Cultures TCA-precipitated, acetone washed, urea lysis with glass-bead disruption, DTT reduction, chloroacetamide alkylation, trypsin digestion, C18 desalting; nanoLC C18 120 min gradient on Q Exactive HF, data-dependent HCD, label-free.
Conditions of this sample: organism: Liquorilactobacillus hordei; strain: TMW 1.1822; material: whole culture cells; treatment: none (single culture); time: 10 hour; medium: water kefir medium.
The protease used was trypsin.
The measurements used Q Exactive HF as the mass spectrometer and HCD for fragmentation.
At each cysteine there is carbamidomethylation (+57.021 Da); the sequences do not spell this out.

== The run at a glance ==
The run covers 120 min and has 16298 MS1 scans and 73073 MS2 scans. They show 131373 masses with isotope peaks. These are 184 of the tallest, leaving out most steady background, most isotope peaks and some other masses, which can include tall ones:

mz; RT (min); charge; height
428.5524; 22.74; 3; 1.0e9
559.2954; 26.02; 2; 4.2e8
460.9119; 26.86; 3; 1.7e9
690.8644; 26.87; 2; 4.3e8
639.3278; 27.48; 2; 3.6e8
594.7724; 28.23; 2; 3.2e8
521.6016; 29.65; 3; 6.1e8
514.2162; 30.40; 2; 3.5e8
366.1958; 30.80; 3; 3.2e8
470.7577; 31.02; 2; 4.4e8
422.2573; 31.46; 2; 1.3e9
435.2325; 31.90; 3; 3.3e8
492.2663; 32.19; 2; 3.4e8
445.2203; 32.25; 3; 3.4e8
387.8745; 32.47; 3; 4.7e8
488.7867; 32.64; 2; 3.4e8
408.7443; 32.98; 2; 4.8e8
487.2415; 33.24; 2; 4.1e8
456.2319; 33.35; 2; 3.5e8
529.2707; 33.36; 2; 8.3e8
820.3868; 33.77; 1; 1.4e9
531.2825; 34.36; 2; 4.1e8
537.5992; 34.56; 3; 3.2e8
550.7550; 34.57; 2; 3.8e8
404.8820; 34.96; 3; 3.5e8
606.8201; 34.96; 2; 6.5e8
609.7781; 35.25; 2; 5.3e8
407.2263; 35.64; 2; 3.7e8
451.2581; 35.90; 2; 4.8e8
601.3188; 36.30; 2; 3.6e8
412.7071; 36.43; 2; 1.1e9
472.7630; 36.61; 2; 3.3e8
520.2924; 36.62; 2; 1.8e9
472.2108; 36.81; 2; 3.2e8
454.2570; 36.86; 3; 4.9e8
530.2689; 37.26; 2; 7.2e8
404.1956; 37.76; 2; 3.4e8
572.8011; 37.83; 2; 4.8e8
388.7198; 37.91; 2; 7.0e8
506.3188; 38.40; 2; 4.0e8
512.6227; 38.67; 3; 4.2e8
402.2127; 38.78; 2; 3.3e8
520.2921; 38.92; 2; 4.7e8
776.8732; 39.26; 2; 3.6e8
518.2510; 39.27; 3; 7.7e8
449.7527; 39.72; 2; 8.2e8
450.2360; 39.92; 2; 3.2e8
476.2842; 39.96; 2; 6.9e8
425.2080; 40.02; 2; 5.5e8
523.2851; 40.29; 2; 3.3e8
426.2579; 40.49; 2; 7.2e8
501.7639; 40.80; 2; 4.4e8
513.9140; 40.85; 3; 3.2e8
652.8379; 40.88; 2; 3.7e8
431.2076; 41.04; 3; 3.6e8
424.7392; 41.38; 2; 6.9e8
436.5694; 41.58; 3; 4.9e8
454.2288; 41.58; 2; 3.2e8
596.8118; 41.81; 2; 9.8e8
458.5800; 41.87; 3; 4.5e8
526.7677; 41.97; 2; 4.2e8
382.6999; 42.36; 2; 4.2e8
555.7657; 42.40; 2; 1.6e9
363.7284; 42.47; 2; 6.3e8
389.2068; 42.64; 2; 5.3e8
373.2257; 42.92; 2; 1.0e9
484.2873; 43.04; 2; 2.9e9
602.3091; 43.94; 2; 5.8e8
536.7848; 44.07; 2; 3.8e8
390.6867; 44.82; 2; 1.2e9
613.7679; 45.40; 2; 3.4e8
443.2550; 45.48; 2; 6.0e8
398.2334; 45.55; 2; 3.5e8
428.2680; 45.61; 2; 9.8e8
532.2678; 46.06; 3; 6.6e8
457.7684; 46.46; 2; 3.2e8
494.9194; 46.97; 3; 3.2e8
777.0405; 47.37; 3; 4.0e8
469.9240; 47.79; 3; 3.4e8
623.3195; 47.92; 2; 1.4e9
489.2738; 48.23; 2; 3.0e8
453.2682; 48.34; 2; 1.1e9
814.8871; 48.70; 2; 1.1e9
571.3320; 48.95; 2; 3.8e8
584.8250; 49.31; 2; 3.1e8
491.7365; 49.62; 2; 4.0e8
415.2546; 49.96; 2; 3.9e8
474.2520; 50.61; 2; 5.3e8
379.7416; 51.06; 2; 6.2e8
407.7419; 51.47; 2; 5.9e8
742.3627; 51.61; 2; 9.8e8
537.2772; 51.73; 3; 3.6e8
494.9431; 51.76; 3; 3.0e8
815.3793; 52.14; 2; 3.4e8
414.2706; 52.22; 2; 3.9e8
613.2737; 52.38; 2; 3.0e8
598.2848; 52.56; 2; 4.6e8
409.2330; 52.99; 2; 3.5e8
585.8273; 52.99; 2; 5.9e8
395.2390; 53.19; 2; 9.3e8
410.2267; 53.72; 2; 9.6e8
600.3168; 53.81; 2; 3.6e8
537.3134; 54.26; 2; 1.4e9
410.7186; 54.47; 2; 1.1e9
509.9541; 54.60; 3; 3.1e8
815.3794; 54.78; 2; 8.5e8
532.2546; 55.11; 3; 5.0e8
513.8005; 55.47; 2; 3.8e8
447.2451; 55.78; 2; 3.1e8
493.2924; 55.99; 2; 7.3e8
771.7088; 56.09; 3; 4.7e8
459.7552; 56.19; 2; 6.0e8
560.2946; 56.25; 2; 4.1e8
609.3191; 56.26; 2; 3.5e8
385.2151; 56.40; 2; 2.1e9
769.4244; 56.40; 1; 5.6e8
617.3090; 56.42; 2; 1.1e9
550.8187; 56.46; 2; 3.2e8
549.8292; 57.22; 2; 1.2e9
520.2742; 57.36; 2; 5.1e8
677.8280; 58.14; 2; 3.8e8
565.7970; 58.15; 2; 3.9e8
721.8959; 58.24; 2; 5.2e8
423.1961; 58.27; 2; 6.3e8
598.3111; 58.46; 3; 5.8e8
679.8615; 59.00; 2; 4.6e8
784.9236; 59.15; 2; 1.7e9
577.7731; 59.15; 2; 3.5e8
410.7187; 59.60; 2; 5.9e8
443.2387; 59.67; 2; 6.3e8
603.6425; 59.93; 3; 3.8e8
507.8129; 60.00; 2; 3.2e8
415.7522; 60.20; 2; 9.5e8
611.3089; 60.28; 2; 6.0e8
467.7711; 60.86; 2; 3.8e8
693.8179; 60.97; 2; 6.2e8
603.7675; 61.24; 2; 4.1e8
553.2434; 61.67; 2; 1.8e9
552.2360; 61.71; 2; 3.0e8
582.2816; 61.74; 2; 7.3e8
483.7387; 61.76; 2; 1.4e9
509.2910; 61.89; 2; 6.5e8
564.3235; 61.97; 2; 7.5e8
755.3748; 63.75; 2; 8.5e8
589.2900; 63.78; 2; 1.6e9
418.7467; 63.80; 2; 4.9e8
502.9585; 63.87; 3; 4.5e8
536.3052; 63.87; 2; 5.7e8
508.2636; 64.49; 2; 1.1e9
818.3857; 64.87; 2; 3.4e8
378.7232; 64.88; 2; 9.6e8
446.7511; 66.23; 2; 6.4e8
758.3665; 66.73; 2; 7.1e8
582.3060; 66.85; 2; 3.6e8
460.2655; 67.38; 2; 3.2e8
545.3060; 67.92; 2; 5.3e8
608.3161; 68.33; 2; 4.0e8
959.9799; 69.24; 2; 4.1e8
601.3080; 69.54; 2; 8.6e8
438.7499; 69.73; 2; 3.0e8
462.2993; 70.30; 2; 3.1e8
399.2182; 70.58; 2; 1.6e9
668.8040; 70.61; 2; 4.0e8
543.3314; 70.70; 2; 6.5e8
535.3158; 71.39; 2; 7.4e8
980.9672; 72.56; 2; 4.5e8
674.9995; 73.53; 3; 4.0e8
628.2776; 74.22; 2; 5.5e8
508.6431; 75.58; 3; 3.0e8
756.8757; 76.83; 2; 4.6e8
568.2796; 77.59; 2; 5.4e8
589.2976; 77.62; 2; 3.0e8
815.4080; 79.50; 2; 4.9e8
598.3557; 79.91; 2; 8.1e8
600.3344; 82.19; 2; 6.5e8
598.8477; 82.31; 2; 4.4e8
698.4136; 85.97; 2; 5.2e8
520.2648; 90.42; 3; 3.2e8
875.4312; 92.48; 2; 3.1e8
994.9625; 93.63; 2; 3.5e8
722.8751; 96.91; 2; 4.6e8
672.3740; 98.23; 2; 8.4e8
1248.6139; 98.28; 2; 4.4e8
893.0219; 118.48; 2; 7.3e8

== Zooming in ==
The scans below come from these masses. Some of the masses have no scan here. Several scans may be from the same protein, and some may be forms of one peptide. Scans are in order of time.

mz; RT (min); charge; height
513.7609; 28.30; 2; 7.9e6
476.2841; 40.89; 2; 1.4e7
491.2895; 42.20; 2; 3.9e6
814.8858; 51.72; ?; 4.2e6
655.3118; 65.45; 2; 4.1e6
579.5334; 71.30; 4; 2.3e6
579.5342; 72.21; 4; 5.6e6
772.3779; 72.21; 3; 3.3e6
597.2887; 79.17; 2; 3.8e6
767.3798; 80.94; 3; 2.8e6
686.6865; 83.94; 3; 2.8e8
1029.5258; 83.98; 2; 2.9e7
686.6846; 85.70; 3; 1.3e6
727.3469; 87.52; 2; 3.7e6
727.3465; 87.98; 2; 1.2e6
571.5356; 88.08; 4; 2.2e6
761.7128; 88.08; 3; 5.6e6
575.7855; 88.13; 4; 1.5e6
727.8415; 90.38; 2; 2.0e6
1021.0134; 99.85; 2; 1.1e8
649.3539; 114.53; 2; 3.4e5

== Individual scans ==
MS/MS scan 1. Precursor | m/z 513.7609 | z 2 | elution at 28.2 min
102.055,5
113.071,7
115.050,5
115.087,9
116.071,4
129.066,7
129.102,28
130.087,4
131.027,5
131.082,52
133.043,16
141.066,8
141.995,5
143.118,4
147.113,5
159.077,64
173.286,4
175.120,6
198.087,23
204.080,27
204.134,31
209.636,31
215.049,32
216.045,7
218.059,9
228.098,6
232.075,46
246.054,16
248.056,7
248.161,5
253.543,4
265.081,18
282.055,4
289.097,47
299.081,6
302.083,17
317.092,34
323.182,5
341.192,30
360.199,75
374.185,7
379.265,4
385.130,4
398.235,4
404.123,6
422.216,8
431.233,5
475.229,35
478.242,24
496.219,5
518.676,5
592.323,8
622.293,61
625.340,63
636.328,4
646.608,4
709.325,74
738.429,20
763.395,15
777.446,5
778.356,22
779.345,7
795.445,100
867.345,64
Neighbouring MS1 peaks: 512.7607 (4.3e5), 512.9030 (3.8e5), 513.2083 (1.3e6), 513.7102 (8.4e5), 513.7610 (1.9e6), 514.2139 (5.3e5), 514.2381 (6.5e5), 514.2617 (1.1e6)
Annotated peaks:
147.113 → y1 +K
204.134 → y2 +G
341.192 → y3 +H
625.340 → y6 +GNI
738.429 → y7 +I
795.445 → y8 +G
398.235 → y8++
478.242 → y9++ +C
232.075 → b2 +AC
289.097 → b3 +G
129.102 → y1-H2O
130.087 → y1-NH3
323.182 → y3-H2O
204.080 → a2
422.216 → int GNIH
133.043 → C(cam) immonium
Likeliest peptide: ACGIGNIHGK
Confidence: 99%
Source protein: Fructose-1,6-bisphosphate aldolase, class II (BSQ49_08535, A0A3Q8CKL4, Liquorilactobacillus hordei)

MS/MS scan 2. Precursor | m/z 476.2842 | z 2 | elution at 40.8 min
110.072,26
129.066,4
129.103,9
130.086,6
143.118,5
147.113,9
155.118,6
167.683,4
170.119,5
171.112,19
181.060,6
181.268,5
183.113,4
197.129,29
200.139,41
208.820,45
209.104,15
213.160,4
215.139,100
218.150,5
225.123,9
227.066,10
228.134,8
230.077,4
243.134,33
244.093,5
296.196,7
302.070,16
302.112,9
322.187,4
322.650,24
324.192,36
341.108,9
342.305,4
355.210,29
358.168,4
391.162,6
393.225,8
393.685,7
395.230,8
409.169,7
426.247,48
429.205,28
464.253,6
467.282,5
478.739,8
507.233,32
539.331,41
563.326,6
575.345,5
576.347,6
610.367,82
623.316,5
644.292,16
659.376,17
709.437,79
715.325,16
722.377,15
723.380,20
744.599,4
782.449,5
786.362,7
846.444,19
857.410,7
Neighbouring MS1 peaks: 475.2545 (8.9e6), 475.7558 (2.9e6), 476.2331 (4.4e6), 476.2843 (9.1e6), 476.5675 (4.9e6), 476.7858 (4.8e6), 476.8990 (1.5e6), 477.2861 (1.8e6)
Annotated peaks:
147.113 → y1 +K
218.150 → y2 +A
355.210 → y3 +H
426.247 → y4 +A
539.331 → y5 +L
610.367 → y6 +A
709.437 → y7 +V
243.134 → b2 +EI
129.103 → y1-H2O
130.086 → y1-NH3
200.139 → y2-H2O
225.123 → b2-H2O
324.192 → b3-H2O
395.230 → b4-H2O
215.139 → a2
467.282 → p-H2O++
143.118 → int VA-CO
171.112 → int VA
209.104 → int AH
213.160 → int IV
322.187 → int LAH
393.225 → int ALAH
110.072 → H immonium
Likeliest peptide: EIVALAHAK
Confidence: 99%
Source protein: Fructose-1,6-bisphosphate aldolase, class II (BSQ49_08535, A0A3Q8CKL4, Liquorilactobacillus hordei)

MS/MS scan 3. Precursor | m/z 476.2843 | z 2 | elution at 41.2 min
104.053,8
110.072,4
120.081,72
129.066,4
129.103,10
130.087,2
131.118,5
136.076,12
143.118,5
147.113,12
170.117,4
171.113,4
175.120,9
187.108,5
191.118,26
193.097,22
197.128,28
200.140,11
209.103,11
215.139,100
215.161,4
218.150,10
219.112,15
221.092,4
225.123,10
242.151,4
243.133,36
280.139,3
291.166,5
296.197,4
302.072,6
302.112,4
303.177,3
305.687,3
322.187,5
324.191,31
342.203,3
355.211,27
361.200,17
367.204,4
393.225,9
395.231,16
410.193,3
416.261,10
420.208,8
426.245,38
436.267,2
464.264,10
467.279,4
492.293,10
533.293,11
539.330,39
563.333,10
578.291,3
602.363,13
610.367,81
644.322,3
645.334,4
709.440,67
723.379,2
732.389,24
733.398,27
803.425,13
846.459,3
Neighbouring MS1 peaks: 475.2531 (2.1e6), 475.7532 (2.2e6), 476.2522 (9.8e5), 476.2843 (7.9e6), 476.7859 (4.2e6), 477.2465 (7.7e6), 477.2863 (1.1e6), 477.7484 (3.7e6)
Same precursor as scan 2 and at about the same time. Shared peaks include that scan's b2, y1, y2, y3, y4, y5, y6 and y7.
Annotated peaks:
147.113 → y1 +K
218.150 → y2 +A
355.211 → y3 +H
426.245 → y4 +A
539.330 → y5 +L
610.367 → y6 +A
305.687 → y6++
709.440 → y7 +V
243.133 → b2 +EI
342.203 → b3 +V
129.103 → y1-H2O
130.087 → y1-NH3
200.140 → y2-H2O
225.123 → b2-H2O
324.191 → b3-H2O
395.231 → b4-H2O
215.139 → a2
467.279 → p-H2O++
143.118 → int VA-CO
171.113 → int VA
209.103 → int AH
280.139 → int AHA
322.187 → int LAH
393.225 → int ALAH
110.072 → H immonium
Likeliest peptide: EIVALAHAK
Confidence: 99%
Source protein: Fructose-1,6-bisphosphate aldolase, class II (BSQ49_08535, A0A3Q8CKL4, Liquorilactobacillus hordei)

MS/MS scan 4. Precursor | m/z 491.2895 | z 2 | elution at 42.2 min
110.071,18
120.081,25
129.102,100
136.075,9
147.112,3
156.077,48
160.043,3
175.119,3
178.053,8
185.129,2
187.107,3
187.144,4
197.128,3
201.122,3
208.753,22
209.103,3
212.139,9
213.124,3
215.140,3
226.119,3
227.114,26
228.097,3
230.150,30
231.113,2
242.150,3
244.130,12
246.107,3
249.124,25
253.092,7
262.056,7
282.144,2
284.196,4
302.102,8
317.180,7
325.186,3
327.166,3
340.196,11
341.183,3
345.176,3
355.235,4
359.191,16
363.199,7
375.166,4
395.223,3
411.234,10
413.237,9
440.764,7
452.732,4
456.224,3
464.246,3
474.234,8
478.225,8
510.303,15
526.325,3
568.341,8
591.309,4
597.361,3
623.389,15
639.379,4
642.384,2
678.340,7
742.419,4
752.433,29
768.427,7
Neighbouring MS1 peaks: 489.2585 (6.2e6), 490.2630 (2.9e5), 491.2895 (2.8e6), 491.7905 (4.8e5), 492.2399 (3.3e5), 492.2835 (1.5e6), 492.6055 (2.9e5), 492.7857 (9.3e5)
Annotated peaks:
156.077 → y1 +H
227.114 → y2 +A
340.196 → y3 +L
411.234 → y4 +A
510.303 → y5 +V
623.389 → y6 +I
752.433 → y7 +E
440.764 → y8++ +K
230.150 → b2 +TK
359.191 → b3 +E
642.384 → b6 +IVA
209.103 → y2-H2O
212.139 → b2-H2O
213.124 → b2-NH3
341.183 → b3-H2O
284.196 → int IVA
355.235 → int VALA
413.237 → int EIVA
110.071 → H immonium
Likeliest peptide: TKEIVALAH
Confidence: 99%
Source protein: Fructose-1,6-bisphosphate aldolase, class II (BSQ49_08535, A0A3Q8CKL4, Liquorilactobacillus hordei)

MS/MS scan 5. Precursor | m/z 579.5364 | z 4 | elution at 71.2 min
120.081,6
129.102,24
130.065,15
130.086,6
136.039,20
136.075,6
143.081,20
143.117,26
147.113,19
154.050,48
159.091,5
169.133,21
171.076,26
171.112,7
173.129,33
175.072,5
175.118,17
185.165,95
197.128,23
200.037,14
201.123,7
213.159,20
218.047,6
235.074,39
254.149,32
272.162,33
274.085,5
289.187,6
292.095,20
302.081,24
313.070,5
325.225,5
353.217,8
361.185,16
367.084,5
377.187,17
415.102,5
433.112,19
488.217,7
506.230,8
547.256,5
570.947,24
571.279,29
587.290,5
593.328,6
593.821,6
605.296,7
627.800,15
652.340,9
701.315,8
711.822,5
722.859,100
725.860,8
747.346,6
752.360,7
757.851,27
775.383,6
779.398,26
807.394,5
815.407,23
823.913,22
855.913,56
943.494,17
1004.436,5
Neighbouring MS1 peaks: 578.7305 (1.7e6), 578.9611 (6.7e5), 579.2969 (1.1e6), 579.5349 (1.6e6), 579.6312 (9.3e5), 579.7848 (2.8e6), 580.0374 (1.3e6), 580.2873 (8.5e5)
Annotated peaks:
147.113 → y1 +K
289.187 → y3 +AA
752.360 → y7
1004.436 → y9 +DH
627.800 → y11++ +HL
701.315 → y12++ +M(ox)
757.851 → y13++ +I
807.394 → y14++ +V
855.913 → y15++ +P
570.947 → y15+++
235.074 → b2 +SM(ox)
292.095 → b3 +G
506.230 → b5 +IT
605.296 → b6 +V
129.102 → y1-H2O
130.086 → y1-NH3
201.123 → y2-NH3
272.162 → y3-NH3
725.860 → y13-CH4SO++
823.913 → y15-CH4SO++
171.076 → b2-CH4SO
274.085 → b3-H2O
488.217 → b5-H2O
587.290 → b6-H2O
136.075 → Y immonium
571.279 → y15+++ M+1
Likeliest peptide: SM(ox)GITVPVIM(ox)HLDHGNYEAAK
Confidence: 99%
Source protein: Fructose-1,6-bisphosphate aldolase, class II (BSQ49_08535, A0A3Q8CKL4, Liquorilactobacillus hordei)

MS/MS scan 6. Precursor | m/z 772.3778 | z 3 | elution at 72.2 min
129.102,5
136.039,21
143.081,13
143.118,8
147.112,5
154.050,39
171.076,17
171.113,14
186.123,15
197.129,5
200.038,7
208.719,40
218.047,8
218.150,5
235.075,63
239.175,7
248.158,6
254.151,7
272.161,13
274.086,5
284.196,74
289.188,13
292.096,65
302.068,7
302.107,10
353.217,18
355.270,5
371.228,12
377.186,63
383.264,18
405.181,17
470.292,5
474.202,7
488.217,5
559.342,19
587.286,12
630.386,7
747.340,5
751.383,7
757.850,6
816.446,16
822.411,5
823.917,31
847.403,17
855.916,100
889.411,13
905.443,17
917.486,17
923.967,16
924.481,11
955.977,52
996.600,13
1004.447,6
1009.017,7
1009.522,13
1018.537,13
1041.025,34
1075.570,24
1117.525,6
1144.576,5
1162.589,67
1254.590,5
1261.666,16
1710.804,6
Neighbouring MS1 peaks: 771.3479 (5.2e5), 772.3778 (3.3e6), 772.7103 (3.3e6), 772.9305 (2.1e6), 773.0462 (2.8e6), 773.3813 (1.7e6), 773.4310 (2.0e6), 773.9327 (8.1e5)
The same neutral mass as scan 5, in a different charge state. Recurring here: scan 5's b2, b3, y1, y3, y9, y13++ and y15++.
Annotated peaks:
147.112 → y1 +K
218.150 → y2 +A
289.188 → y3 +A
889.411 → y8
1004.447 → y9 +D
1117.525 → y10 +L
1254.590 → y11 +H
757.850 → y13++ +IM(ox)
1710.804 → y15 +PV
855.916 → y15++
905.443 → y16++ +V
955.977 → y17++ +T
1041.025 → y19++ +GI
235.075 → b2 +SM(ox)
292.096 → b3 +G
405.181 → b4 +I
129.102 → y1-H2O
272.161 → y3-NH3
823.917 → y15-CH4SO++
847.403 → y15-NH3++
171.076 → b2-CH4SO
274.086 → b3-H2O
488.217 → b5-H2O
587.286 → b6-H2O
377.186 → a4
371.228 → int GITV
Likeliest peptide: SM(ox)GITVPVIM(ox)HLDHGNYEAAK
Confidence: 99%
Source protein: Fructose-1,6-bisphosphate aldolase, class II (BSQ49_08535, A0A3Q8CKL4, Liquorilactobacillus hordei)
Likely co-fragmented peptide: GLLVSGTTGEAPTLTK, charge 2, m/z 772.93; its peaks: b2 171.113, y2 248.158, b3 284.196, b4 383.264, y5 559.342, y6 630.386, y8 816.446, y10 1018.537, y12 1162.589, y13 1261.666

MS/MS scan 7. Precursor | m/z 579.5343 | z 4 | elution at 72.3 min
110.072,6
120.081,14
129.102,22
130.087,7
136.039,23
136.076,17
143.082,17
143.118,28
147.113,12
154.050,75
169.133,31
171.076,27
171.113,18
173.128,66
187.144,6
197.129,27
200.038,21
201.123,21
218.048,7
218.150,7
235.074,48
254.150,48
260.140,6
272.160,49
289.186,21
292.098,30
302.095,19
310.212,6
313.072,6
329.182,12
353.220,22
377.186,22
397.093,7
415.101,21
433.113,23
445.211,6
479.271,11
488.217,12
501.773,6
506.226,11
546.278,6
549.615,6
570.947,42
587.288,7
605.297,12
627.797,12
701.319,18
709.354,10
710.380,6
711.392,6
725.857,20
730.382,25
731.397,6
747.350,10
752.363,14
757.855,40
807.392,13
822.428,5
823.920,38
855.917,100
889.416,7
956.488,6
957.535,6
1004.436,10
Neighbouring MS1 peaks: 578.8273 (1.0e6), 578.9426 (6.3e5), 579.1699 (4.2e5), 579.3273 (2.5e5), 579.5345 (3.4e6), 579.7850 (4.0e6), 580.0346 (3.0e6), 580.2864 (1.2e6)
The same neutral mass as scan 6, at another charge and at about the same time. The peaks in common include that scan's b3, y1, y2, y3, y8, y9, y13++ and y15++.
Annotated peaks:
147.113 → y1 +K
218.150 → y2 +A
289.186 → y3 +A
752.363 → y7
889.416 → y8 +H
445.211 → y8++
1004.436 → y9 +D
627.797 → y11++ +HL
701.319 → y12++ +M(ox)
757.855 → y13++ +I
807.392 → y14++ +V
855.917 → y15++ +P
570.947 → y15+++
235.074 → b2 +SM(ox)
292.098 → b3 +G
506.226 → b5 +IT
605.297 → b6 +V
129.102 → y1-H2O
130.087 → y1-NH3
201.123 → y2-NH3
272.160 → y3-NH3
725.857 → y13-CH4SO++
823.920 → y15-CH4SO++
171.076 → b2-CH4SO
488.217 → b5-H2O
587.288 → b6-H2O
143.082 → int AA
143.118 → int GI-CO
169.133 → int VP-CO
171.113 → int GI
197.129 → int VP
310.212 → int PVI
110.072 → H immonium
136.076 → Y immonium
Likeliest peptide: SM(ox)GITVPVIM(ox)HLDHGNYEAAK
Confidence: 99%
Source protein: Fructose-1,6-bisphosphate aldolase, class II (BSQ49_08535, A0A3Q8CKL4, Liquorilactobacillus hordei)

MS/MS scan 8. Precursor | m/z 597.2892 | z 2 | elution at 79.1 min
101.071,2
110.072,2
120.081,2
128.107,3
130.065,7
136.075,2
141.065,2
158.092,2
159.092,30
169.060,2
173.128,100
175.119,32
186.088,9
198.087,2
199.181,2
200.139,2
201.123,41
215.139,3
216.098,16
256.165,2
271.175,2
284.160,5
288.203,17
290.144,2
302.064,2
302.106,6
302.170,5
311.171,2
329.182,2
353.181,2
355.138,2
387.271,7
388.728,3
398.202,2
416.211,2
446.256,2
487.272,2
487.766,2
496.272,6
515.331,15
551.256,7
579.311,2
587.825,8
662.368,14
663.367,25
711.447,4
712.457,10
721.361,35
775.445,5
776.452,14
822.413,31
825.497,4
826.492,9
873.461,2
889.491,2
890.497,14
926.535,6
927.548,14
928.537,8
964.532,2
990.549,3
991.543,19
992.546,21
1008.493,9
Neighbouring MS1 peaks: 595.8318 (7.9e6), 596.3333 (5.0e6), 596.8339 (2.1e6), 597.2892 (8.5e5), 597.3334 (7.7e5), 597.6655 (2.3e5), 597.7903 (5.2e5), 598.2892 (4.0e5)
Annotated peaks:
175.119 → y1 +R
290.144 → y2 +D
551.256 → y4 +NF
721.361 → y6 +GL
822.413 → y7 +T
1008.493 → y8 +W
186.088 → b2 +AN
169.060 → b2-NH3
355.138 → b3-NH3
158.092 → a2
120.081 → F immonium
159.092 → W immonium
Likeliest peptide: ANWTGLNFDR
Confidence: 99%
Source protein: Fructose-1,6-bisphosphate aldolase, class II (BSQ49_08535, A0A3Q8CKL4, Liquorilactobacillus hordei)

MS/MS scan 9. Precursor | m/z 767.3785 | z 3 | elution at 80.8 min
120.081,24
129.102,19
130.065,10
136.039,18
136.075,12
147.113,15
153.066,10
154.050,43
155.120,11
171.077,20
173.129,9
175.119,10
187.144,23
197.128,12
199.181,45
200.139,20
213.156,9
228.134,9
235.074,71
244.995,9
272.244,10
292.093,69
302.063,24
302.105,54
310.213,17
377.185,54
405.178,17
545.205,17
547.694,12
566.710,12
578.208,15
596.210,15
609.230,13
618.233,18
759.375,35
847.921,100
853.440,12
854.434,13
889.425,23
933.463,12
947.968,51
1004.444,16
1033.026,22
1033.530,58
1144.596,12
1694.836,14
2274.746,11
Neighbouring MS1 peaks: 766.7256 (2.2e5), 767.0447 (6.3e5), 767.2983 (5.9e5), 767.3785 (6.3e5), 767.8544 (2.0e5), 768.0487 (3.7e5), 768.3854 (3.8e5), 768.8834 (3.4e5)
Annotated peaks:
147.113 → y1 +K
889.425 → y8
1004.444 → y9 +D
1694.836 → y15
847.921 → y15++
947.968 → y17++ +TV
1033.026 → y19++ +GI
235.074 → b2 +SM(ox)
292.093 → b3 +G
405.178 → b4 +I
129.102 → y1-H2O
200.139 → y2-H2O
171.077 → b2-CH4SO
377.185 → a4
310.213 → int PVI
136.075 → Y immonium
1033.530 → y19++ M+1
Likeliest peptide: SM(ox)GITVPVIMHLDHGNYEAAK via the M+1 peak
Confidence: 90%
Source protein: Fructose-1,6-bisphosphate aldolase, class II (BSQ49_08535, A0A3Q8CKL4, Liquorilactobacillus hordei)

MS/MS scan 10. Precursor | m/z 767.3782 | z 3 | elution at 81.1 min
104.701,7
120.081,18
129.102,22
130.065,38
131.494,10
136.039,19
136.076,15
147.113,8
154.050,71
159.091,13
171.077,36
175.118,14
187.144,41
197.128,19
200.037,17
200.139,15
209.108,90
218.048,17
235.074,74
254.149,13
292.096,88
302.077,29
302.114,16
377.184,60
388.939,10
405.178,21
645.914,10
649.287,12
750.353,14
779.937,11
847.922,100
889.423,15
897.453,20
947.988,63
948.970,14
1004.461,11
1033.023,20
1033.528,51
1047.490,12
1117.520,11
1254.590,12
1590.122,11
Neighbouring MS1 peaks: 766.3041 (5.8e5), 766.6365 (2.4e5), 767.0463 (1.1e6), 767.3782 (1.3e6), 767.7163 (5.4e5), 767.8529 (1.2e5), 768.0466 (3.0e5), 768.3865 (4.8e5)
Annotated peaks:
147.113 → y1 +K
889.423 → y8
1004.461 → y9 +D
1117.520 → y10 +L
1254.590 → y11 +H
847.922 → y15++
897.453 → y16++ +V
947.988 → y17++ +T
1033.023 → y19++ +GI
235.074 → b2 +SM(ox)
292.096 → b3 +G
405.178 → b4 +I
129.102 → y1-H2O
200.139 → y2-H2O
171.077 → b2-CH4SO
377.184 → a4
136.076 → Y immonium
1033.528 → y19++ M+1
Likeliest peptide: SM(ox)GITVPVIMHLDHGNYEAAK via the M+1 peak
Confidence: 99%
Source protein: Fructose-1,6-bisphosphate aldolase, class II (BSQ49_08535, A0A3Q8CKL4, Liquorilactobacillus hordei)

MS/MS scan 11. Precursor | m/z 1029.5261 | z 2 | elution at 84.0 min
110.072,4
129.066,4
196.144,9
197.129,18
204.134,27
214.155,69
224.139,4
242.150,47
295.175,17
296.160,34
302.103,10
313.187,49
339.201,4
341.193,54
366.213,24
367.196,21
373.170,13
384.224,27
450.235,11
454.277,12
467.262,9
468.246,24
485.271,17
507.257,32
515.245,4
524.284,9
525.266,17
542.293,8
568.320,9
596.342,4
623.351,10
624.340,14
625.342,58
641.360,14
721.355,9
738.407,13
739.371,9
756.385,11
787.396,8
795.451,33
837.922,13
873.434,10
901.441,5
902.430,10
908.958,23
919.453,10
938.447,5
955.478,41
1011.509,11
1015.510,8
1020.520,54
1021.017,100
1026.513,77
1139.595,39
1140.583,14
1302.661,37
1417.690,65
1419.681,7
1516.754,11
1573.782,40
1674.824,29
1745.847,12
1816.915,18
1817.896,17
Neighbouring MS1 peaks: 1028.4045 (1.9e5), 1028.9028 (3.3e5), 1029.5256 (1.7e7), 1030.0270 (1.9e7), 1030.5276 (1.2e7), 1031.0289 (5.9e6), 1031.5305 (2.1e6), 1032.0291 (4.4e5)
Compared with scan 1, this peptide measures about 1031.53 Da heavier. Recurring here: scan 1's y2, y3, y6 and y8.
Annotated peaks:
204.134 → y2 +GK
341.193 → y3 +H
454.277 → y4 +I
568.320 → y5 +N
625.342 → y6 +G
795.451 → y8 +GI
955.478 → y9 +C
1026.513 → y10 +A
1139.595 → y11 +L
1302.661 → y12 +Y
1417.690 → y13 +D
1516.754 → y14 +V
1573.782 → y15 +G
787.396 → y15++
1674.824 → y16 +T
837.922 → y16++
1745.847 → y17 +A
873.434 → y17++
1816.915 → y18 +A
908.958 → y18++
242.150 → b2 +QI
313.187 → b3 +A
384.224 → b4 +A
485.271 → b5 +T
542.293 → b6 +G
641.360 → b7 +V
756.385 → b8 +D
919.453 → b9 +Y
938.447 → y9-NH3
224.139 → b2-H2O
295.175 → b3-H2O
296.160 → b3-NH3
366.213 → b4-H2O
367.196 → b4-NH3
467.262 → b5-H2O
468.246 → b5-NH3
524.284 → b6-H2O
525.266 → b6-NH3
623.351 → b7-H2O
624.340 → b7-NH3
901.441 → b9-H2O
902.430 → b9-NH3
1015.510 → b10-NH3
214.155 → a2
1020.520 → p-H2O++
1021.017 → p-NH3++
373.170 → int TGVD
110.072 → H immonium
Likeliest peptide: QIAATGVDYLACGIGNIHGK
Confidence: 99%
Source protein: Fructose-1,6-bisphosphate aldolase, class II (BSQ49_08535, A0A3Q8CKL4, Liquorilactobacillus hordei)

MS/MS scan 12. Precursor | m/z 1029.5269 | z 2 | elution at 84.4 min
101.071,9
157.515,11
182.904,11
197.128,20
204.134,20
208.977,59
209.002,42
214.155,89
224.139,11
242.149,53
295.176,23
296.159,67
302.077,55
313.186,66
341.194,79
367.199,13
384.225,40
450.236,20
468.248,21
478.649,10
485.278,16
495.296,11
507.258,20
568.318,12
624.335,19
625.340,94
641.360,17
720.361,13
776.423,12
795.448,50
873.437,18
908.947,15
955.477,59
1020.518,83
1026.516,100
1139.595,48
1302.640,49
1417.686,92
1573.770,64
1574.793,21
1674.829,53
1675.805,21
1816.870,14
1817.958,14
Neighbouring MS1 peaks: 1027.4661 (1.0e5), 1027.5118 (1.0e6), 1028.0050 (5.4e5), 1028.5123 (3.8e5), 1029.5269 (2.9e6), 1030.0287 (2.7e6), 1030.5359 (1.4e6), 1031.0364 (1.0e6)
Same precursor as scan 11 and at about the same time. Recurring here: scan 11's y10, y11, y12, y13, y15, y16, y17++ and y18++.
Annotated peaks:
204.134 → y2 +GK
341.194 → y3 +H
568.318 → y5 +NI
625.340 → y6 +G
795.448 → y8 +GI
955.477 → y9 +C
1026.516 → y10 +A
1139.595 → y11 +L
1302.640 → y12 +Y
1417.686 → y13 +D
1573.770 → y15 +GV
1674.829 → y16 +T
873.437 → y17++ +A
1816.870 → y18 +A
908.947 → y18++
242.149 → b2 +QI
313.186 → b3 +A
384.225 → b4 +A
485.278 → b5 +T
641.360 → b7 +GV
224.139 → b2-H2O
295.176 → b3-H2O
296.159 → b3-NH3
367.199 → b4-NH3
468.248 → b5-NH3
624.335 → b7-NH3
101.071 → a1
214.155 → a2
1020.518 → p-H2O++
Likeliest peptide: QIAATGVDYLACGIGNIHGK
Confidence: 99%
Source protein: Fructose-1,6-bisphosphate aldolase, class II (BSQ49_08535, A0A3Q8CKL4, Liquorilactobacillus hordei)

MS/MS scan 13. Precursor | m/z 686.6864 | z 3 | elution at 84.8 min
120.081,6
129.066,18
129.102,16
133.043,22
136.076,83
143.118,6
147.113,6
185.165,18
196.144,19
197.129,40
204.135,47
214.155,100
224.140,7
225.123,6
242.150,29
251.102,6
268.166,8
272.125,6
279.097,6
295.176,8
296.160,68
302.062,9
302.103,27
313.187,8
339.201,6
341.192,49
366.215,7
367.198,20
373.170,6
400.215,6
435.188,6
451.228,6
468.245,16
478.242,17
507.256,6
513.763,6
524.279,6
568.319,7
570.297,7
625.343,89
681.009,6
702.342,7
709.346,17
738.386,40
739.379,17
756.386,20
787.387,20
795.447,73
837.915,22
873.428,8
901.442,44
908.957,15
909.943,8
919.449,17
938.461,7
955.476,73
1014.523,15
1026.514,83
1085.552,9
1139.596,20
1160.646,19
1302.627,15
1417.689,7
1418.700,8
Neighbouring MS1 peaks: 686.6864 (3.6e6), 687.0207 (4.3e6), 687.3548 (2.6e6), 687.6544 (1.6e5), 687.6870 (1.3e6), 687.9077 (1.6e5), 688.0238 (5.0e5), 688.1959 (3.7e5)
The same neutral mass as scan 11, at another charge. The peaks in common include that scan's y9, y10, y11, y13, y15++, y16++, y17++ and y18++.
Annotated peaks:
147.113 → y1 +K
204.135 → y2 +G
341.192 → y3 +H
568.319 → y5 +NI
625.343 → y6 +G
795.447 → y8 +GI
955.476 → y9 +C
478.242 → y9++
1026.514 → y10 +A
513.763 → y10++
1139.596 → y11 +L
570.297 → y11++
1417.689 → y13 +DY
709.346 → y13++
787.387 → y15++ +GV
837.915 → y16++ +T
873.428 → y17++ +A
908.957 → y18++ +A
242.150 → b2 +QI
313.187 → b3 +A
756.386 → b8
919.449 → b9 +Y
129.102 → y1-H2O
938.461 → y9-NH3
224.140 → b2-H2O
225.123 → b2-NH3
295.176 → b3-H2O
296.160 → b3-NH3
366.215 → b4-H2O
367.198 → b4-NH3
468.245 → b5-NH3
524.279 → b6-H2O
738.386 → b8-H2O
901.442 → b9-H2O
1014.523 → b10-H2O
1085.552 → b11-H2O
1302.627 → b13-H2O
214.155 → a2
681.009 → p-NH3+++
251.102 → int DY-CO
272.125 → int GVD
279.097 → int DY
373.170 → int TGVD
435.188 → int GVDY
133.043 → C(cam) immonium
136.076 → Y immonium
1418.700 → y13 M+1
Likeliest peptide: QIAATGVDYLACGIGNIHGK
Confidence: 99%
Source protein: Fructose-1,6-bisphosphate aldolase, class II (BSQ49_08535, A0A3Q8CKL4, Liquorilactobacillus hordei)

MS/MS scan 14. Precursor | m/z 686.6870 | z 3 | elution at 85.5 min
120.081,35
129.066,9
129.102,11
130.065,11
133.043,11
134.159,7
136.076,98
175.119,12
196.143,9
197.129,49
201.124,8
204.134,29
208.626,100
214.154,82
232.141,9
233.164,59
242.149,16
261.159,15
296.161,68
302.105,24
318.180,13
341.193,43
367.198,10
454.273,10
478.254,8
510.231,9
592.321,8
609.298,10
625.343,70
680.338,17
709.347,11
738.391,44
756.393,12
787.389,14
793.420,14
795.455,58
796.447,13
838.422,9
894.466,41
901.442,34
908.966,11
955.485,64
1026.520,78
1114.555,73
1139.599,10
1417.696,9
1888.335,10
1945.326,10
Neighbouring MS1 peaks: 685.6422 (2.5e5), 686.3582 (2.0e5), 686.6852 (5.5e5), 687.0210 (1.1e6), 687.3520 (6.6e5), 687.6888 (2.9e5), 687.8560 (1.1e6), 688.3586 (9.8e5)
Same neutral mass as scan 12, at another charge. Recurring here: scan 12's y3, y6, y8, y9, y10, y11, y13 and y18++.
Annotated peaks:
204.134 → y2 +GK
341.193 → y3 +H
454.273 → y4 +I
625.343 → y6 +GN
795.455 → y8 +GI
955.485 → y9 +C
1026.520 → y10 +A
1139.599 → y11 +L
1417.696 → y13 +DY
709.347 → y13++
787.389 → y15++ +GV
908.966 → y18++ +AAT
242.149 → b2 +QI
756.393 → b8
129.102 → y1-H2O
296.161 → b3-NH3
367.198 → b4-NH3
738.391 → b8-H2O
901.442 → b9-H2O
214.154 → a2
133.043 → C(cam) immonium
136.076 → Y immonium
Likeliest peptide: QIAATGVDYLACGIGNIHGK
Confidence: 99%
Source protein: Fructose-1,6-bisphosphate aldolase, class II (BSQ49_08535, A0A3Q8CKL4, Liquorilactobacillus hordei)

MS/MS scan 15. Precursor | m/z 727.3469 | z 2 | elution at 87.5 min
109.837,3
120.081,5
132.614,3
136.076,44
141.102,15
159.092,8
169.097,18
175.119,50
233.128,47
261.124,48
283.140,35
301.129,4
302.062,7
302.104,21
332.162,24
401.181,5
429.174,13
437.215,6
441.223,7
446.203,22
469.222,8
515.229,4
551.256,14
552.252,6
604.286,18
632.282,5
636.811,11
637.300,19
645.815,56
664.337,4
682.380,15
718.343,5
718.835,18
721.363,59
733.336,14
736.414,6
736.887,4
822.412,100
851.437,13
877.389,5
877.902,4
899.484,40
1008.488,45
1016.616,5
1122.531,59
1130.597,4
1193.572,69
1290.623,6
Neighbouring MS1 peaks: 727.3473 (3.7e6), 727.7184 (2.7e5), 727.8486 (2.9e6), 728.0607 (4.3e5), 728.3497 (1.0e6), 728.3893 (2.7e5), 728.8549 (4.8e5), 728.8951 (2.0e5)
Relative to scan 8, the neutral mass is about 260.12 Da heavier. Recurring here: scan 8's y1, y4, y6, y7 and y8. Shifted by that mass: that scan's b2 to 446.203 (b4 here).
Annotated peaks:
175.119 → y1 +R
437.215 → y3 +FD
551.256 → y4 +N
664.337 → y5 +L
721.363 → y6 +G
822.412 → y7 +T
1008.488 → y8 +W
1122.531 → y9 +N
1193.572 → y10 +A
1290.623 → y11 +P
645.815 → y11++
261.124 → b2 +YP
332.162 → b3 +A
446.203 → b4 +N
632.282 → b5 +W
733.336 → b6 +T
636.811 → y11-H2O++
637.300 → y11-NH3++
429.174 → b4-NH3
233.128 → a2
604.286 → a5
718.343 → p-H2O++
718.835 → p-NH3++
141.102 → int PA-CO
169.097 → int PA
283.140 → int PAN
301.129 → int NW
469.222 → int PANW
120.081 → F immonium
136.076 → Y immonium
159.092 → W immonium
Likeliest peptide: YPANWTGLNFDR
Confidence: 99%
Source protein: Fructose-1,6-bisphosphate aldolase, class II (BSQ49_08535, A0A3Q8CKL4, Liquorilactobacillus hordei)

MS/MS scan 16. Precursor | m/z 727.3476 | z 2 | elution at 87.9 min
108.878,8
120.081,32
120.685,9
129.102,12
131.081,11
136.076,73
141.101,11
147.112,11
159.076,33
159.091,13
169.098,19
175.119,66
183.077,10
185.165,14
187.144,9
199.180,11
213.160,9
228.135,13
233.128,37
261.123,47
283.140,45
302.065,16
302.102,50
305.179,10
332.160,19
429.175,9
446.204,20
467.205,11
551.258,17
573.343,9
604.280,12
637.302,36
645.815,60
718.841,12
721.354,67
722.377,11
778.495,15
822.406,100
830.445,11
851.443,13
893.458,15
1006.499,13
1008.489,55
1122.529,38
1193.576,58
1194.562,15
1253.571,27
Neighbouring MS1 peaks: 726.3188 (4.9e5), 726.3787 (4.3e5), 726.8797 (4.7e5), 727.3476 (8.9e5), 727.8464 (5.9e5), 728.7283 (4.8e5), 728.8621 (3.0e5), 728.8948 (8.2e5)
Same precursor as scan 15 and at about the same time. Shared peaks include that scan's y1, y4, y6, y7, y8, y9, y10 and y11++.
Annotated peaks:
175.119 → y1 +R
551.258 → y4 +NFD
721.354 → y6 +GL
822.406 → y7 +T
1008.489 → y8 +W
1122.529 → y9 +N
1193.576 → y10 +A
645.815 → y11++ +P
261.123 → b2 +YP
332.160 → b3 +A
446.204 → b4 +N
637.302 → y11-NH3++
429.175 → b4-NH3
233.128 → a2
718.841 → p-NH3++
131.081 → int TG-CO
141.101 → int PA-CO
159.076 → int TG
169.098 → int PA
228.135 → int LN
283.140 → int PAN
120.081 → F immonium
136.076 → Y immonium
159.091 → W immonium
Likeliest peptide: YPANWTGLNFDR
Confidence: 99%
Source protein: Fructose-1,6-bisphosphate aldolase, class II (BSQ49_08535, A0A3Q8CKL4, Liquorilactobacillus hordei)

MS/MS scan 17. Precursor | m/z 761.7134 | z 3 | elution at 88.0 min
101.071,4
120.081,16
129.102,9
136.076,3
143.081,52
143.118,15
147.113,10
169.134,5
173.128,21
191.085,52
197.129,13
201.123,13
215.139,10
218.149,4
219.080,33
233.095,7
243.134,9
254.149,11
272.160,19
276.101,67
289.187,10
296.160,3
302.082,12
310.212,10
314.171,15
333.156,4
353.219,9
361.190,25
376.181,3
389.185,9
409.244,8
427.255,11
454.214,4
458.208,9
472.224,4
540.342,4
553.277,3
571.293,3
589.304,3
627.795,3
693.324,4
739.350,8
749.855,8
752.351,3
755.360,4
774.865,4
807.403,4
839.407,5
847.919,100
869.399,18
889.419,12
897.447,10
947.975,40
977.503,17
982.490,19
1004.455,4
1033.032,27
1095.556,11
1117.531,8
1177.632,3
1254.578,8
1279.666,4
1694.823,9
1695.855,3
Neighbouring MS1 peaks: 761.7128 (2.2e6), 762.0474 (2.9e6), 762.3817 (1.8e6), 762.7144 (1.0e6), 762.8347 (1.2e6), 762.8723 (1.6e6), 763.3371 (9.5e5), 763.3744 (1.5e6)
Compared with scan 7, the neutral mass is about 31.99 Da lighter. Recurring here: scan 7's y1, y2, y3, y7, y8, y9 and y11++.
Annotated peaks:
147.113 → y1 +K
218.149 → y2 +A
289.187 → y3 +A
752.351 → y7
889.419 → y8 +H
1004.455 → y9 +D
1117.531 → y10 +L
1254.578 → y11 +H
627.795 → y11++
693.324 → y12++ +M
749.855 → y13++ +I
1694.823 → y15 +PV
847.919 → y15++
897.447 → y16++ +V
947.975 → y17++ +T
1033.032 → y19++ +GI
219.080 → b2 +SM
276.101 → b3 +G
389.185 → b4 +I
589.304 → b6 +TV
1279.666 → b12
129.102 → y1-H2O
201.123 → y2-NH3
272.160 → y3-NH3
839.407 → y15-NH3++
472.224 → b5-H2O
571.293 → b6-H2O
191.085 → a2
361.190 → a4
143.081 → int AA
169.134 → int VP-CO
197.129 → int VP
215.139 → int IT
310.212 → int PVI
136.076 → Y immonium
Likeliest peptide: SMGITVPVIMHLDHGNYEAAK
Confidence: 99%
Source protein: Fructose-1,6-bisphosphate aldolase, class II (BSQ49_08535, A0A3Q8CKL4, Liquorilactobacillus hordei)

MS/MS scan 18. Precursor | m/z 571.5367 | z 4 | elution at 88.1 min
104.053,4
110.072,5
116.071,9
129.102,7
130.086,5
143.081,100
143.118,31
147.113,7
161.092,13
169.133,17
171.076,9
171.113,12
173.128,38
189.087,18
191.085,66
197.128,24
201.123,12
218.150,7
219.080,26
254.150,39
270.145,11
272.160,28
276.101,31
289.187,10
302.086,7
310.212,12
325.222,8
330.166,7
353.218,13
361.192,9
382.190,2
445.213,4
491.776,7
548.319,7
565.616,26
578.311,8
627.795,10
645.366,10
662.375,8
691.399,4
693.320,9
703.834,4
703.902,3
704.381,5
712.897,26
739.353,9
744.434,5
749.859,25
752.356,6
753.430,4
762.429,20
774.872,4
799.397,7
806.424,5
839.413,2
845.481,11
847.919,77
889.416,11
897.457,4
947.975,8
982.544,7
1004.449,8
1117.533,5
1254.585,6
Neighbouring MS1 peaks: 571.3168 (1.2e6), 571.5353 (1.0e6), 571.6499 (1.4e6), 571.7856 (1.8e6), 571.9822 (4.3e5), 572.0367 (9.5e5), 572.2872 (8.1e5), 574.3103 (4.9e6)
Same neutral mass as scan 17, at another charge and at about the same time. Recurring here: scan 17's y10, y11, y11++, y12++, y13++, y15++, y16++ and y17++.
Annotated peaks:
147.113 → y1 +K
218.150 → y2 +A
289.187 → y3 +A
752.356 → y7
889.416 → y8 +H
445.213 → y8++
1004.449 → y9 +D
1117.533 → y10 +L
1254.585 → y11 +H
627.795 → y11++
693.320 → y12++ +M
749.859 → y13++ +I
799.397 → y14++ +V
847.919 → y15++ +P
565.616 → y15+++
897.457 → y16++ +V
947.975 → y17++ +T
219.080 → b2 +SM
276.101 → b3 +G
129.102 → y1-H2O
130.086 → y1-NH3
201.123 → y2-NH3
272.160 → y3-NH3
839.413 → y15-NH3++
191.085 → a2
143.081 → int AA
143.118 → int GI-CO
169.133 → int VP-CO
171.113 → int GI
197.128 → int VP
310.212 → int PVI
382.190 → int IMH
578.311 → int PVIMH
691.399 → int PVIMHL
104.053 → M immonium
110.072 → H immonium
Likeliest peptide: SMGITVPVIMHLDHGNYEAAK
Confidence: 99%
Source protein: Fructose-1,6-bisphosphate aldolase, class II (BSQ49_08535, A0A3Q8CKL4, Liquorilactobacillus hordei)
Likely co-fragmented peptide: STVTEVLHTVNAATLR, charge 3, m/z 571.32; its peaks: b2 189.087, y6 645.366, y7 744.434, y8 845.481, y9 982.544

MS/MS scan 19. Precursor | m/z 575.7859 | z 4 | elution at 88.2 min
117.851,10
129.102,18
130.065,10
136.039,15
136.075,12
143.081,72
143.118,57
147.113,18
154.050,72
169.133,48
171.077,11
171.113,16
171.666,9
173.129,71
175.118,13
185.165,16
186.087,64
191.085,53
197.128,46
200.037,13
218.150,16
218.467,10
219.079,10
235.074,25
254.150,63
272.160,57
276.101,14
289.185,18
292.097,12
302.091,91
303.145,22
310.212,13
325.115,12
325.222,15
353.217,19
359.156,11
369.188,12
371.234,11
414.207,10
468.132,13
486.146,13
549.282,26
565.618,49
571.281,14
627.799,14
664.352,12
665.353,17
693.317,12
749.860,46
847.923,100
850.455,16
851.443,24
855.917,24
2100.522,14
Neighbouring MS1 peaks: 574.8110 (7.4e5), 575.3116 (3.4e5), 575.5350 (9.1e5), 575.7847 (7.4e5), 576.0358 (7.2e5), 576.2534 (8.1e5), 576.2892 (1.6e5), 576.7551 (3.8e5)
Annotated peaks:
147.113 → y1 +K
218.150 → y2 +A
289.185 → y3 +A
627.799 → y11++
693.317 → y12++ +M
749.860 → y13++ +I
847.923 → y15++ +PV
565.618 → y15+++
235.074 → b2 +SM(ox)
292.097 → b3 +G
129.102 → y1-H2O
272.160 → y3-NH3
171.077 → b2-CH4SO
571.281 → p-NH3++++
310.212 → int PVI
136.075 → Y immonium
Likeliest peptide: SM(ox)GITVPVIMHLDHGNYEAAK via the M+1 peak
Confidence: 90%
Source protein: Fructose-1,6-bisphosphate aldolase, class II (BSQ49_08535, A0A3Q8CKL4, Liquorilactobacillus hordei)

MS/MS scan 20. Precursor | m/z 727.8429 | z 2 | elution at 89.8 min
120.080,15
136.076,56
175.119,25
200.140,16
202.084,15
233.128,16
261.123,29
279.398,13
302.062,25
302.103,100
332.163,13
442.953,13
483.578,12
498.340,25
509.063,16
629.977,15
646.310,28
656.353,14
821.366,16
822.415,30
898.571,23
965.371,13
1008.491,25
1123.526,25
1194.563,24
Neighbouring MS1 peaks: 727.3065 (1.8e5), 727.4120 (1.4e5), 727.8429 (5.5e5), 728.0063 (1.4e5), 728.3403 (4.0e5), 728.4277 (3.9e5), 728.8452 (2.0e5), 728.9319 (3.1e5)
Compared with scan 16, this peptide measures about 0.99 Da heavier. Shared peaks include scan 16's b2, b3, y1, y7 and y8. Moved by the same mass, divided by the ion's charge: scan 16's y9 to 1123.526, y10 to 1194.563, y11++ to 646.310.
Annotated peaks:
175.119 → y1 +R
822.415 → y7
1008.491 → y8 +W
1123.526 → y9 +N(deam)
1194.563 → y10 +A
646.310 → y11++ +P
261.123 → b2 +YP
332.163 → b3 +A
233.128 → a2
120.080 → F immonium
136.076 → Y immonium
Likeliest peptide: YPAN(deam)WTGLNFDR
Confidence: 90%
Source protein: Fructose-1,6-bisphosphate aldolase, class II (BSQ49_08535, A0A3Q8CKL4, Liquorilactobacillus hordei)

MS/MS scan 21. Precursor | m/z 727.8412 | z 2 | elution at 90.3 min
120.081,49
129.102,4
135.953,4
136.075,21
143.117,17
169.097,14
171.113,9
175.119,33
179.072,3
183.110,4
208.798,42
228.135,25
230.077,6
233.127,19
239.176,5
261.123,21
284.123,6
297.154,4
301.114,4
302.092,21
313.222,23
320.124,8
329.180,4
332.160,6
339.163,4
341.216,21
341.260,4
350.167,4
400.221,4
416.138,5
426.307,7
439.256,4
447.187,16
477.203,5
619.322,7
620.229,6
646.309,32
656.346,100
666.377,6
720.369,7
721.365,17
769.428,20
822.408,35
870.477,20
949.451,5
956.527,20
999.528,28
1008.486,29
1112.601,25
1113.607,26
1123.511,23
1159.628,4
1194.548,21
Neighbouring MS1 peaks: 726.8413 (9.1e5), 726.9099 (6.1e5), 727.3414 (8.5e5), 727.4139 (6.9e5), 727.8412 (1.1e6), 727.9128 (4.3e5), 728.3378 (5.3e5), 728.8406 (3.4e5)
Same precursor as scan 20 and at about the same time. Recurring here: scan 20's b2, b3, y1, y7, y8, y9, y10 and y11++.
Annotated peaks:
175.119 → y1 +R
721.365 → y6
822.408 → y7 +T
1008.486 → y8 +W
1123.511 → y9 +N(deam)
1194.548 → y10 +A
646.309 → y11++ +P
261.123 → b2 +YP
332.160 → b3 +A
447.187 → b4 +N(deam)
233.127 → a2
284.123 → int PAN(deam)
120.081 → F immonium
136.075 → Y immonium
Likeliest peptide: YPAN(deam)WTGLNFDR
Confidence: 99%
Source protein: Fructose-1,6-bisphosphate aldolase, class II (BSQ49_08535, A0A3Q8CKL4, Liquorilactobacillus hordei)

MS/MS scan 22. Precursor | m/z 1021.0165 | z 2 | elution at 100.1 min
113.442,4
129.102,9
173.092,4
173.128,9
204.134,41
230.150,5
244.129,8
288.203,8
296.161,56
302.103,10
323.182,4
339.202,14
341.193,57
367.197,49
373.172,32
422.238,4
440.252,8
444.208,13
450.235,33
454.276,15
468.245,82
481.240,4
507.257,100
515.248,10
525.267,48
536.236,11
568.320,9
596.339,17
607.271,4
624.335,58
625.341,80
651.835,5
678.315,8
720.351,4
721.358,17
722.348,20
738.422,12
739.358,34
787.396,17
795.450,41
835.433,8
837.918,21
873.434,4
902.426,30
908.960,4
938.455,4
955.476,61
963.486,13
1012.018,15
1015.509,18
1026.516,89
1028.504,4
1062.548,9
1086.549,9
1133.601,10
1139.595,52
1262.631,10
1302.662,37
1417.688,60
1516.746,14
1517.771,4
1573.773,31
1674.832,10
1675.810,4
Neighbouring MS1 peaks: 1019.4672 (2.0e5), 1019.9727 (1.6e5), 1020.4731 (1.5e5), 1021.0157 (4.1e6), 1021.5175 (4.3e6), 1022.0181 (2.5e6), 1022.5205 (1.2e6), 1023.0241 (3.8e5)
Relative to scan 13, the neutral mass is about 17.02 Da lighter. Recurring here: scan 13's y9, y10, y11, y13, y15++, y16++, y17++ and y18++. Shifted by that mass: that scan's b3 to 296.161, b8 to 739.358, b9 to 902.426.
Annotated peaks:
204.134 → y2 +GK
341.193 → y3 +H
454.276 → y4 +I
568.320 → y5 +N
625.341 → y6 +G
738.422 → y7 +I
795.450 → y8 +G
955.476 → y9 +C
1026.516 → y10 +A
1139.595 → y11 +L
1302.662 → y12 +Y
651.835 → y12++
1417.688 → y13 +D
1516.746 → y14 +V
1573.773 → y15 +G
787.396 → y15++
1674.832 → y16 +T
837.918 → y16++
873.434 → y17++ +A
908.960 → y18++ +A
296.161 → b3 +(pyro)-QIA
367.197 → b4 +A
468.245 → b5 +T
525.267 → b6 +G
624.335 → b7 +V
739.358 → b8 +D
902.426 → b9 +Y
1015.509 → b10 +L
1086.549 → b11 +A
129.102 → y1-H2O
323.182 → y3-H2O
938.455 → y9-NH3
450.235 → b5-H2O
507.257 → b6-H2O
721.358 → b8-H2O
339.202 → a4
440.252 → a5
596.339 → a7
173.092 → int AT
244.129 → int AAT
373.172 → int TGVD
Likeliest peptide: (pyro)-QIAATGVDYLACGIGNIHGK
Confidence: 99%
Source protein: Fructose-1,6-bisphosphate aldolase, class II (BSQ49_08535, A0A3Q8CKL4, Liquorilactobacillus hordei)

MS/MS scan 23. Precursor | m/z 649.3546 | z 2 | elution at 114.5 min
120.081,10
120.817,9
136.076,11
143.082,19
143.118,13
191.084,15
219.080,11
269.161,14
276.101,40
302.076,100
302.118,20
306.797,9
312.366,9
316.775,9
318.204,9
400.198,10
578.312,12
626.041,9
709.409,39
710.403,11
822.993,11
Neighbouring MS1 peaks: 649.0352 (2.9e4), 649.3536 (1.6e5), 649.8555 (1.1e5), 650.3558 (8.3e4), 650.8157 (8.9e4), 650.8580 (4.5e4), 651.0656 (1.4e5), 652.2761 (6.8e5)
Against scan 18, this peptide measures about 985.42 Da lighter. Recurring here: that scan's b2 and b3. Moved by the same mass: scan 18's y11 to 269.161 (y2 here).
Annotated peaks:
269.161 → y2 +HL
400.198 → y3 +M
709.409 → y6 +PVI
219.080 → b2 +SM
276.101 → b3 +G
191.084 → a2
578.312 → int PVIMH
Likeliest peptide: SMGITVPVIMHL
Confidence: 90%
Source protein: Fructose-1,6-bisphosphate aldolase, class II (BSQ49_08535, A0A3Q8CKL4, Liquorilactobacillus hordei)

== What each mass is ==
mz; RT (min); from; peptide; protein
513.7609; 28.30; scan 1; ACGIGNIHGK; Fructose-1,6-bisphosphate aldolase, class II (A0A3Q8CKL4)
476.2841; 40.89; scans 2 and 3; EIVALAHAK; Fructose-1,6-bisphosphate aldolase, class II (A0A3Q8CKL4)
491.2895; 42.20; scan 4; TKEIVALAH; Fructose-1,6-bisphosphate aldolase, class II (A0A3Q8CKL4)
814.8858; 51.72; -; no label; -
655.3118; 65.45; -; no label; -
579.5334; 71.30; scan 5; SM(ox)GITVPVIM(ox)HLDHGNYEAAK; Fructose-1,6-bisphosphate aldolase, class II (A0A3Q8CKL4)
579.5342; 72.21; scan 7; SM(ox)GITVPVIM(ox)HLDHGNYEAAK; Fructose-1,6-bisphosphate aldolase, class II (A0A3Q8CKL4)
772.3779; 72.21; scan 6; SM(ox)GITVPVIM(ox)HLDHGNYEAAK; Fructose-1,6-bisphosphate aldolase, class II (A0A3Q8CKL4)
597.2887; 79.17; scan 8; ANWTGLNFDR; Fructose-1,6-bisphosphate aldolase, class II (A0A3Q8CKL4)
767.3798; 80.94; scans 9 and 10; SM(ox)GITVPVIMHLDHGNYEAAK via the M+1 peak; Fructose-1,6-bisphosphate aldolase, class II (A0A3Q8CKL4)
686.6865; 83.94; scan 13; QIAATGVDYLACGIGNIHGK; Fructose-1,6-bisphosphate aldolase, class II (A0A3Q8CKL4)
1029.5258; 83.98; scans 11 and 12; QIAATGVDYLACGIGNIHGK; Fructose-1,6-bisphosphate aldolase, class II (A0A3Q8CKL4)
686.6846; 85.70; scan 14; QIAATGVDYLACGIGNIHGK; Fructose-1,6-bisphosphate aldolase, class II (A0A3Q8CKL4)
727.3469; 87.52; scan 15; YPANWTGLNFDR; Fructose-1,6-bisphosphate aldolase, class II (A0A3Q8CKL4)
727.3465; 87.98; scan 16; YPANWTGLNFDR; Fructose-1,6-bisphosphate aldolase, class II (A0A3Q8CKL4)
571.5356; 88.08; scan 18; SMGITVPVIMHLDHGNYEAAK; Fructose-1,6-bisphosphate aldolase, class II (A0A3Q8CKL4)
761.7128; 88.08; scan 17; SMGITVPVIMHLDHGNYEAAK; Fructose-1,6-bisphosphate aldolase, class II (A0A3Q8CKL4)
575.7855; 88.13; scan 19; SM(ox)GITVPVIMHLDHGNYEAAK via the M+1 peak; Fructose-1,6-bisphosphate aldolase, class II (A0A3Q8CKL4)
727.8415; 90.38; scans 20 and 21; YPAN(deam)WTGLNFDR; Fructose-1,6-bisphosphate aldolase, class II (A0A3Q8CKL4)
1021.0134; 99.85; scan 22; (pyro)-QIAATGVDYLACGIGNIHGK; Fructose-1,6-bisphosphate aldolase, class II (A0A3Q8CKL4)
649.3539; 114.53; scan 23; SMGITVPVIMHL; Fructose-1,6-bisphosphate aldolase, class II (A0A3Q8CKL4)

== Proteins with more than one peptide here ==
- Scans 1, 2, 3, 4, 5, 6, 7, 8, 9, 10, 11, 12, 13, 14, 15, 16, 17, 18, 19, 20, 21, 22 and 23: 8 peptides of Fructose-1,6-bisphosphate aldolase, class II (BSQ49_08535, A0A3Q8CKL4, Liquorilactobacillus hordei). These scans cover residues 73-93, 119-129 and 161-192 of its 287 residues.